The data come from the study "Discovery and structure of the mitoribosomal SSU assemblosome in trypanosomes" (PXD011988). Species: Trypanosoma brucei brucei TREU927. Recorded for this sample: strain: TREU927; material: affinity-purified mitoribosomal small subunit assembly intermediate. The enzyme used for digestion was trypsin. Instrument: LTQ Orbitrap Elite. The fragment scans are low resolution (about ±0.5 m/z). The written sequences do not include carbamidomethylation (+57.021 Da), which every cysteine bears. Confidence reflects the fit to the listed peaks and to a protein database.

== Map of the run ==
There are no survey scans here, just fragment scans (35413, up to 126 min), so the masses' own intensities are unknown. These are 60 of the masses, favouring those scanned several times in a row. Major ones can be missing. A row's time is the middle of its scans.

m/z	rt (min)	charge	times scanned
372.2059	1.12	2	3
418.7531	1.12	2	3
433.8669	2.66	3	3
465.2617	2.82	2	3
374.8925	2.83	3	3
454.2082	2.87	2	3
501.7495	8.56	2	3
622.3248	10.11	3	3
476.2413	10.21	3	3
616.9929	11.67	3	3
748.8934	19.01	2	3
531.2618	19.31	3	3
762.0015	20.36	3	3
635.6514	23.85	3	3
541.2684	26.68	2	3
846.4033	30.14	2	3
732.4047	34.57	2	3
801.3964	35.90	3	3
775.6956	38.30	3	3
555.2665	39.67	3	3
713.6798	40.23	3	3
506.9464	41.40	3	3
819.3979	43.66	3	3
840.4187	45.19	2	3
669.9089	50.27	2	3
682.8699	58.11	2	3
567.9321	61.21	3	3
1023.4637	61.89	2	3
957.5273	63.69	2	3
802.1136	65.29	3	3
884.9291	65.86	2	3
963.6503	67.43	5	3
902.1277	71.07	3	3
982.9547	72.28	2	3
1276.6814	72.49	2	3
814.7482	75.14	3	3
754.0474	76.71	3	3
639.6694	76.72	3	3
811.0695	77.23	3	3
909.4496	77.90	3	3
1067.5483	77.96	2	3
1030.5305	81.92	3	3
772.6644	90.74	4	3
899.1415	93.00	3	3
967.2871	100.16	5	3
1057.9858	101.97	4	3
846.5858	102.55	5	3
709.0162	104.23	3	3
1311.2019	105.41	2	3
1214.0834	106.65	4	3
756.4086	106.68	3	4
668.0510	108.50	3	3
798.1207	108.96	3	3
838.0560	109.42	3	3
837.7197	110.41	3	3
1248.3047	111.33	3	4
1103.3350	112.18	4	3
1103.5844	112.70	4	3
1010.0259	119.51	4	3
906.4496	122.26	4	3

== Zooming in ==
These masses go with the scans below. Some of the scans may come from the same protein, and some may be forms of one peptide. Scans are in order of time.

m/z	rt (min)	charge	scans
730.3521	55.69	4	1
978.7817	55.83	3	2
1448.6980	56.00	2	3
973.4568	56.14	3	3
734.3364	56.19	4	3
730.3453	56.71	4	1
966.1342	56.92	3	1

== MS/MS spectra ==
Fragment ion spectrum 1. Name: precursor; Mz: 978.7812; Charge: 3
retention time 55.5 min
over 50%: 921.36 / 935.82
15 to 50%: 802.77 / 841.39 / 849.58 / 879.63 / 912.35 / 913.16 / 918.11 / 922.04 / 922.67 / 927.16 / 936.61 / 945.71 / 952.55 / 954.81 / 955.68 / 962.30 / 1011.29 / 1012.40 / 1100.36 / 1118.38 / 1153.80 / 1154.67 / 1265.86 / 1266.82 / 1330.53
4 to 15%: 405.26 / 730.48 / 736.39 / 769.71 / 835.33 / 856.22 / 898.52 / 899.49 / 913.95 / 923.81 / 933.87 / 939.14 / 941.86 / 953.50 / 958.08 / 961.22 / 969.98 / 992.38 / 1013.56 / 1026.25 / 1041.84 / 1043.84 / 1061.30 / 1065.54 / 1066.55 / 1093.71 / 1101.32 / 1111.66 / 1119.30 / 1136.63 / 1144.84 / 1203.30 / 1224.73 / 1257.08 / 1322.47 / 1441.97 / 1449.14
Likeliest peptide: LADDDVADVLPPEHGQLVYLSEDETR with a calcium ion in place of two protons (+37.947 Da) (unlocalised)
Estimated probability: 0.90
Fragment assignments: {"y16(2+)": 935.82, "y21(3+)": 802.77, "b23(2+)": 1265.86, "b17(2+)": 912.35, "y19(2+)": 1118.38, "y8": 1012.40, "b18(2+)": 962.30, "y20(2+)": 1153.80, "b24(2+)": 1330.53, "b20(2+)": 1100.36, "y7": 849.58, "b9": 952.55, "y8 13C": 1013.56, "b16(2+)": 856.22, "b19(2+)": 1043.84, "b10": 1065.54, "y9": 1111.66, "y6": 736.39, "y10": 1224.73, "b9 13C": 953.50, "y17(2+)": 992.38, "y3": 405.26, "y18(2+)": 1041.84, "y21(2+)": 1203.30, "b8-18": 835.33}

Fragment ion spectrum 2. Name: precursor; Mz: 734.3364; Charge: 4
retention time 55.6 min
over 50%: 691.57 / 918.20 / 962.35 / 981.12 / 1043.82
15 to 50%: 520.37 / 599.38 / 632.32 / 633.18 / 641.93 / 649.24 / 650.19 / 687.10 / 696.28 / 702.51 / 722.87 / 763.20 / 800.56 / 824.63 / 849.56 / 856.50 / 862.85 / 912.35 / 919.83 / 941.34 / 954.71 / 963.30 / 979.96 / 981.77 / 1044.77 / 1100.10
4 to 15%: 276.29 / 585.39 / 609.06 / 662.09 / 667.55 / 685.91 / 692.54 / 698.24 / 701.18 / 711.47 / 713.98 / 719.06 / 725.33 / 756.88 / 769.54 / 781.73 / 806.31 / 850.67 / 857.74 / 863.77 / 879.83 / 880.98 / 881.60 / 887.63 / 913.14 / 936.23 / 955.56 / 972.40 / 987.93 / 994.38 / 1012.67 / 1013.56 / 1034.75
Likeliest peptide: LADDDVADVLPPEHGQLVYLSEDETR with a calcium ion in place of two protons (+37.947 Da); the site is not settled
Estimated probability: 0.40
Fragment assignments: {"b19(2+)": 1043.82, "b18(2+)": 962.35, "y4": 520.37, "y5": 649.24, "y7": 849.56, "y16(2+)": 954.71, "b20(2+)": 1100.10, "y7 13C": 850.67, "b19-18(2+)": 1034.75, "y8": 1012.67, "y2": 276.29}

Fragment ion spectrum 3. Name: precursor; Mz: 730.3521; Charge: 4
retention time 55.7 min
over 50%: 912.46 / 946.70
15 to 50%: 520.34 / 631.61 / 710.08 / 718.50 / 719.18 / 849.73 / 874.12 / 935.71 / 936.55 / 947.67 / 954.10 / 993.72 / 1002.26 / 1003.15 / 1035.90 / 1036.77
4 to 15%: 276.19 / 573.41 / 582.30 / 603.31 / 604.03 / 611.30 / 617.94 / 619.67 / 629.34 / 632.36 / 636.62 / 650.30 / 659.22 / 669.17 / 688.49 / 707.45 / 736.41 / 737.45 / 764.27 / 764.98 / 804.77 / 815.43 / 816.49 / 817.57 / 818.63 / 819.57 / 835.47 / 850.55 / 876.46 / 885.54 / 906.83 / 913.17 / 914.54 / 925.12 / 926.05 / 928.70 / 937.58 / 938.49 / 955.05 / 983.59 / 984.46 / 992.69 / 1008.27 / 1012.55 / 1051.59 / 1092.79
Against scan 1, the neutral mass is about 15.94 Da lighter. The peaks in common include that scan's y6 and y8. Shifted by that mass, divided by the ion's charge: scan 1's b18(2+) to 954.10, b19(2+) to 1035.90.
Likeliest peptide: LADDDVADVLPPEHGQLVYLSEDETR with a sodium ion in place of a proton (+21.982 Da) (unlocalised)
Estimated probability: 0.90
Fragment assignments: {"y24(3+)": 912.46, "y16(2+)": 946.70, "y14(2+)": 849.73, "y16(3+)": 631.61, "b18(2+)": 954.10, "b19(2+)": 1035.90, "y4": 520.34, "y23(3+)": 874.12, "b9": 914.54, "y6": 736.41, "y8": 1012.55, "y17(3+)": 669.17, "y20(3+)": 764.27, "b8": 815.43, "y2": 276.19, "b6": 629.34, "y13-18(2+)": 764.98}

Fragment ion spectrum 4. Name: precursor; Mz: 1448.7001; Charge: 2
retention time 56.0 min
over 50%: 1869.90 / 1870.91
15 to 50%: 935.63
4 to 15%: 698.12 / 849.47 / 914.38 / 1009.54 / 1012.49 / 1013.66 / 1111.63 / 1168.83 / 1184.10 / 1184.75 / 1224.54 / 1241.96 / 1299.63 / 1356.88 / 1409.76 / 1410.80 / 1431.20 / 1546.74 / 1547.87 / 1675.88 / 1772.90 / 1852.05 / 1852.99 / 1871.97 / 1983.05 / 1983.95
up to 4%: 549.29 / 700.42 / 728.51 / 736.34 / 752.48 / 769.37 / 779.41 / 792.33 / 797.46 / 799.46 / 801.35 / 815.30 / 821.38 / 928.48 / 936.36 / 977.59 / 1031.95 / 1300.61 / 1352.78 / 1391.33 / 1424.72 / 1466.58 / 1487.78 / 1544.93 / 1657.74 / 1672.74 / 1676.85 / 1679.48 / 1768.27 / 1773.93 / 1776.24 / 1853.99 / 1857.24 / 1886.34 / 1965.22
Against scan 3, this peptide measures about 21.99 Da lighter. Shared peaks include that scan's b8, b9, y6 and y8. Moved by the same mass, divided by the ion's charge: scan 3's y16(2+) to 935.63.
Likeliest peptide: LADDDVADVLPPEHGQLVYLSEDETR
Estimated probability: 0.99
Fragment assignments: {"y16": 1869.90, "y16 13C": 1870.91, "y16(2+)": 935.63, "y12": 1409.76, "y17": 1983.05, "y13 13C": 1547.87, "y8": 1012.49, "y17 13C": 1983.95, "y13": 1546.74, "y15": 1772.90, "y21(2+)": 1184.10, "y24(2+)": 1356.88, "y14": 1675.88, "y22(2+)": 1241.96, "y12 13C": 1410.80, "y10": 1224.54, "y9": 1111.63, "y7": 849.47, "y8 13C": 1013.66, "y16-18": 1852.05, "b9": 914.38, "b10-18": 1009.54, "y6": 736.34, "b8-18": 797.46, "b14": 1487.78, "y11": 1352.78, "y14-18": 1657.74, "b7": 700.42, "y14 13C": 1676.85, "y15 13C": 1773.93, "b8": 815.30, "b16": 1672.74}

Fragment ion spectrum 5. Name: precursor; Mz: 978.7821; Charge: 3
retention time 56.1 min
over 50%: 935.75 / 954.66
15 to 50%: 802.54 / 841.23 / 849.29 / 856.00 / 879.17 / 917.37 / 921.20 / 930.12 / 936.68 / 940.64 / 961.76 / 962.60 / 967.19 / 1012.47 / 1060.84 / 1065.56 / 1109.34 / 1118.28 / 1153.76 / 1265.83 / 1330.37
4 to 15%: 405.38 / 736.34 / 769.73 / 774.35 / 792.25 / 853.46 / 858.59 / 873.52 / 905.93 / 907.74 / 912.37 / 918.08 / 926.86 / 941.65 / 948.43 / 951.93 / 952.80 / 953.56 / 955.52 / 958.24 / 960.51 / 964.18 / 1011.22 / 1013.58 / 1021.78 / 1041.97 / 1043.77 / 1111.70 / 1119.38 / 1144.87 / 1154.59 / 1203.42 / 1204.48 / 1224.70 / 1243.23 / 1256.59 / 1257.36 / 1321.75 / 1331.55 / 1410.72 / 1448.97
Same precursor as scan 1. Recurring here: that scan's y9, y10, y16(2+), y18(2+), y19(2+), y20(2+), y21(2+) and y21(3+).
Likeliest peptide: LADDDVADVLPPEHGQLVYLSEDETR + a calcium ion in place of two protons (+37.947 Da) (site open)
Estimated probability: 0.90
Fragment assignments: {"y16(2+)": 935.75, "b23(2+)": 1265.83, "y21(3+)": 802.54, "y20(2+)": 1153.76, "y19(2+)": 1118.28, "b16(2+)": 856.00, "b10": 1065.56, "b24(2+)": 1330.37, "y8": 1012.47, "y7": 849.29, "y21(2+)": 1203.42, "y10": 1224.70, "b19(2+)": 1043.77, "y3": 405.38, "y9": 1111.70, "y13(2+)": 774.35, "b15(2+)": 792.25, "y18(2+)": 1041.97, "b17(2+)": 912.37, "y8 13C": 1013.58, "y6": 736.34, "b8": 853.46, "b23-18(2+)": 1256.59}

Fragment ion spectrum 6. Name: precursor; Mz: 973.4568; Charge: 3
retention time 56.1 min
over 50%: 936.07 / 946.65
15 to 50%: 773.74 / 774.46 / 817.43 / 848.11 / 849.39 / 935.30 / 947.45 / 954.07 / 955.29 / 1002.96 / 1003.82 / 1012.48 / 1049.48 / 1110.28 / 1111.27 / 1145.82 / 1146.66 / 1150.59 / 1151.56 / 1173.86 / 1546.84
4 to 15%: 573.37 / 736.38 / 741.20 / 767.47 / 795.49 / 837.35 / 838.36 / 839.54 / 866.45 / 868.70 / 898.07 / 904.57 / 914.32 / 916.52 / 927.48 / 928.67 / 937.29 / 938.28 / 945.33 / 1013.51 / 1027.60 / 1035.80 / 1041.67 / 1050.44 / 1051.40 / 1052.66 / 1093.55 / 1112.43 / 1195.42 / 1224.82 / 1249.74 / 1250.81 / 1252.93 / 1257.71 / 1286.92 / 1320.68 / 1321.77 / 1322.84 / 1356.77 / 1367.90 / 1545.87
The same neutral mass as scan 3, at another charge and at about the same time. Recurring here: scan 3's b9, b18(2+), b19(2+), y6, y8 and y16(2+).
Likeliest peptide: LADDDVADVLPPEHGQLVYLSEDETR with a sodium ion in place of a proton (+21.982 Da); the site is not settled
Estimated probability: 0.90
Fragment assignments: {"y16(2+)": 946.65, "y25(3+)": 936.07, "y13(2+)": 773.74, "y19(2+)": 1110.28, "y20(2+)": 1145.82, "y13": 1546.84, "y8": 1012.48, "b18(2+)": 954.07, "y7": 849.39, "b16(2+)": 848.11, "y17(2+)": 1002.96, "b19(2+)": 1035.80, "b17(2+)": 904.57, "y18(2+)": 1052.66, "b23(2+)": 1257.71, "y8 13C": 1013.51, "y9-18": 1093.55, "b10": 1027.60, "y6": 736.38, "y10": 1224.82, "y24(2+)": 1367.90, "y22(2+)": 1252.93, "y15(2+)": 898.07, "b9": 914.32, "y21(2+)": 1195.42}

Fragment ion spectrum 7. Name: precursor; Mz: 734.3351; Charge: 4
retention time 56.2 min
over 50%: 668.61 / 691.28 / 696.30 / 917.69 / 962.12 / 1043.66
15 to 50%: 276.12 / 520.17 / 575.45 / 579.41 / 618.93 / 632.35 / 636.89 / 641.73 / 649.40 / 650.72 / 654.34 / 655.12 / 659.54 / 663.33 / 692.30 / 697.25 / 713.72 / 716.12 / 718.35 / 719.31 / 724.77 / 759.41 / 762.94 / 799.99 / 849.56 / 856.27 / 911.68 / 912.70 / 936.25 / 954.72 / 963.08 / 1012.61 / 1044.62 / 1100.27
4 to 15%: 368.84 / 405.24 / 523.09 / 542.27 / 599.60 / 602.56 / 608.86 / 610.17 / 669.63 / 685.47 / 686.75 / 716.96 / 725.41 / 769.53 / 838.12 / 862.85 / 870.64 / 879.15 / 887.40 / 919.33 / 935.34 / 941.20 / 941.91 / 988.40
Likeliest peptide: no peptide assigned

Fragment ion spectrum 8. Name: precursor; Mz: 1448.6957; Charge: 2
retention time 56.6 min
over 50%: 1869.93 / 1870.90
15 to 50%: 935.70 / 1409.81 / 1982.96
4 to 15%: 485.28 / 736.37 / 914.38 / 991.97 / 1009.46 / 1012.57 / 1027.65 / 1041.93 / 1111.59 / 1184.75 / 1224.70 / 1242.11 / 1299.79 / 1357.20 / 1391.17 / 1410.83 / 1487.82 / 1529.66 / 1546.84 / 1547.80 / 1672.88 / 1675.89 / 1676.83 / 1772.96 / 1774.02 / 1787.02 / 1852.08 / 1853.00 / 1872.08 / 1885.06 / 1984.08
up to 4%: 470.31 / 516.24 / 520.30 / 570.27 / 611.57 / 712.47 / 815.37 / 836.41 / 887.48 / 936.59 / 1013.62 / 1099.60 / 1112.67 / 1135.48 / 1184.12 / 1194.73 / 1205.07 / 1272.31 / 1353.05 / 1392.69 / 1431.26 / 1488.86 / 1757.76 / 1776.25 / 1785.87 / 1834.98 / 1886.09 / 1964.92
The same precursor as scan 4. The peaks in common include that scan's y12, y13, y14, y15, y16, y16(2+), y17 and y21(2+).
Likeliest peptide: LADDDVADVLPPEHGQLVYLSEDETR
Estimated probability: 0.99
Fragment assignments: {"y16": 1869.93, "y16 13C": 1870.90, "y16(2+)": 935.70, "y12": 1409.81, "y17": 1982.96, "y8": 1012.57, "b9": 914.38, "y15": 1772.96, "y16-17": 1853.00, "y6": 736.37, "y12 13C": 1410.83, "y14": 1675.89, "b14": 1487.82, "y17 13C": 1984.08, "y13": 1546.84, "y15 13C": 1774.02, "b10-18": 1009.46, "b10": 1027.65, "y13 13C": 1547.80, "y10": 1224.70, "y14 13C": 1676.83, "y9": 1111.59, "y16-18": 1852.08, "b18": 1885.06, "b16": 1672.88, "b8": 815.37, "y21(2+)": 1184.12, "b18 13C": 1886.09, "y4": 520.30, "y8 13C": 1013.62, "b14 13C": 1488.86, "b17": 1785.87, "y9 13C": 1112.67}

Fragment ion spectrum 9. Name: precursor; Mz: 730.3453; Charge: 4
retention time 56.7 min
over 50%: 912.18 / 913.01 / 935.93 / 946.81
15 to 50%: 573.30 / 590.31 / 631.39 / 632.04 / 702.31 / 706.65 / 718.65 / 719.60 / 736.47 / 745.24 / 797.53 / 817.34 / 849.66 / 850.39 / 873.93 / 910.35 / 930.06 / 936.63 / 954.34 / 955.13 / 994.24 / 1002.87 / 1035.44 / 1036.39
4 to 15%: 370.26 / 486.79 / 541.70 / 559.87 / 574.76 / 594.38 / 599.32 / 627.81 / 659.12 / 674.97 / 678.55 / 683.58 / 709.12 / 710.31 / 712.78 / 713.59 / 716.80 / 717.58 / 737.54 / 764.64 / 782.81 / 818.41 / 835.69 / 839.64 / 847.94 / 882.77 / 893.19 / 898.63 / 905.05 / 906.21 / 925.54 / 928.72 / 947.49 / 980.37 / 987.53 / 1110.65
Likeliest peptide: unidentified

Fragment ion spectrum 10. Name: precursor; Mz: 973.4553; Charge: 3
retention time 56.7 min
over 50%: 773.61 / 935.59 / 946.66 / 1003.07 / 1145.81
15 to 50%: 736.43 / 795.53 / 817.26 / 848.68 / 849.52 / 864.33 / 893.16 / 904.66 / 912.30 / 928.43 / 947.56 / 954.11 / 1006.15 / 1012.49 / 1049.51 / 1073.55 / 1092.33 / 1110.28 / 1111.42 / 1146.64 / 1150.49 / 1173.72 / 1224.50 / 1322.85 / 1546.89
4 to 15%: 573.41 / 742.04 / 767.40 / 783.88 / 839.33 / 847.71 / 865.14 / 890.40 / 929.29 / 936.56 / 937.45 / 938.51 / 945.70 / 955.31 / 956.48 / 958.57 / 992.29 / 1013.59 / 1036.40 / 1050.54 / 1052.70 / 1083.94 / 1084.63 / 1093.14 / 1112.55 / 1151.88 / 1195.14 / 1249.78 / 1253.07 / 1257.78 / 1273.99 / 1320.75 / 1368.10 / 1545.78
Same precursor as scan 6. A modification may sit on another residue here, which would move the fragments between the two sites. Shared peaks include scan 6's y10, y13, y13(2+), y19(2+), y20(2+), y21(2+), y22(2+) and y24(2+).
Likeliest peptide: LADDDVADVLPPEHGQLVYLSEDETR and a sodium ion in place of a proton (+21.982 Da), position not fixed by the fragments
Estimated probability: 0.90
Fragment assignments: {"y16(2+)": 935.59, "y13(2+)": 773.61, "y20(2+)": 1145.81, "y9": 1111.42, "y19(2+)": 1110.28, "y8": 1012.49, "b18(2+)": 954.11, "y24(3+)": 912.30, "y10": 1224.50, "y6": 736.43, "b10": 1049.51, "y13": 1546.89, "b20(2+)": 1092.33, "b17(2+)": 904.66, "b10 13C": 1050.54, "y24(2+)": 1368.10, "y17(2+)": 992.29, "b23(2+)": 1257.78, "y22(2+)": 1253.07, "y8 13C": 1013.59, "y9 13C": 1112.55, "y21(2+)": 1195.14, "b15(2+)": 783.88}

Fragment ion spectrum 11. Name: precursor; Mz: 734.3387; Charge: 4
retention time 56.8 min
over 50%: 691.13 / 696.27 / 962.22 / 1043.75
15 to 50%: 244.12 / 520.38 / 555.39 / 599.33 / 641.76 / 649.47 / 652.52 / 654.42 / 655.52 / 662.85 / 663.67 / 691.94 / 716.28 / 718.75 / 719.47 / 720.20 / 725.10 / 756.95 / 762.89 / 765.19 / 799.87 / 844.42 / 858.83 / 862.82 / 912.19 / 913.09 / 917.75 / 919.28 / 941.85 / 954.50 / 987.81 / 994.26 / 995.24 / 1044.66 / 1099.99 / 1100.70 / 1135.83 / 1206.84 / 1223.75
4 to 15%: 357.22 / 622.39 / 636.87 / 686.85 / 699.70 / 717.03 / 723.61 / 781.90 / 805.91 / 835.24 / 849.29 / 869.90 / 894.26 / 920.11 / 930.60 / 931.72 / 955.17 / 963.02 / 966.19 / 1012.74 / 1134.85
Likeliest peptide: LADDDVADVLPPEHGQLVYLSEDETR with a calcium ion in place of two protons (+37.947 Da); the site is not settled
Estimated probability: 0.35
Fragment assignments: {"b18(2+)": 962.22, "b19(2+)": 1043.75, "y24(3+)": 917.75, "b17(2+)": 912.19, "y4": 520.38, "y5": 649.47, "y20(3+)": 756.95, "b20(2+)": 1099.99, "b7-18": 720.20, "y7": 849.29, "y20(2+) or b21-18(2+)": 1134.85, "b8-18": 835.24}

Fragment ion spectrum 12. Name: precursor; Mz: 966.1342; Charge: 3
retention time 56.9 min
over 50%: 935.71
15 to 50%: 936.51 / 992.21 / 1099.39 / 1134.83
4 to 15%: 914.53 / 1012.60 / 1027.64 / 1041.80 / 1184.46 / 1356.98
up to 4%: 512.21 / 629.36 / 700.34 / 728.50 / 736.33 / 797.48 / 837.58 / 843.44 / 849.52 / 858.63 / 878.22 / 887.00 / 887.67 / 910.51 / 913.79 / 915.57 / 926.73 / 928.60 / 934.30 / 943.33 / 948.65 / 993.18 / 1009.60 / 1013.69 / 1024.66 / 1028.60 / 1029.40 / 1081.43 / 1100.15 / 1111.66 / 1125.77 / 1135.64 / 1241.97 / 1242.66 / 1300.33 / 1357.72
Same neutral mass as scan 8, in a different charge state and at about the same time. The peaks in common include that scan's b9, b10, y6, y8, y9, y16(2+) and y21(2+).
Likeliest peptide: LADDDVADVLPPEHGQLVYLSEDETR
Estimated probability: 0.99
Fragment assignments: {"y16(2+)": 935.71, "y20(2+)": 1134.83, "y17(2+)": 992.21, "y19(2+)": 1099.39, "y18(2+)": 1041.80, "b10": 1027.64, "b9": 914.53, "y8": 1012.60, "y24(2+)": 1356.98, "y21(2+)": 1184.46, "b10-18": 1009.60, "y7": 849.52, "y6": 736.33, "b10 13C": 1028.60, "y9": 1111.66, "b9 13C": 915.57, "y8 13C": 1013.69}

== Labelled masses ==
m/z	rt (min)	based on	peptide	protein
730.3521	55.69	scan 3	LADDDVADVLPPEHGQLVYLSEDETR + a sodium ion in place of a proton (+21.982 Da) (site open)	Tb07.22O10.680
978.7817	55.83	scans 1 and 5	LADDDVADVLPPEHGQLVYLSEDETR with a calcium ion in place of two protons (+37.947 Da) (unlocalised)	Tb07.22O10.680
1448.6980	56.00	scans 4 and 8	LADDDVADVLPPEHGQLVYLSEDETR	Tb07.22O10.680
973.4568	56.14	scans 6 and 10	LADDDVADVLPPEHGQLVYLSEDETR with a sodium ion in place of a proton (+21.982 Da); the site is not settled	Tb07.22O10.680
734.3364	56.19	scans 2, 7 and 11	LADDDVADVLPPEHGQLVYLSEDETR + a calcium ion in place of two protons (+37.947 Da) (site open) (only a guess)	Tb07.22O10.680, if the peptide is right
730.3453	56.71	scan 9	unassigned	-
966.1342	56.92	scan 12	LADDDVADVLPPEHGQLVYLSEDETR	Tb07.22O10.680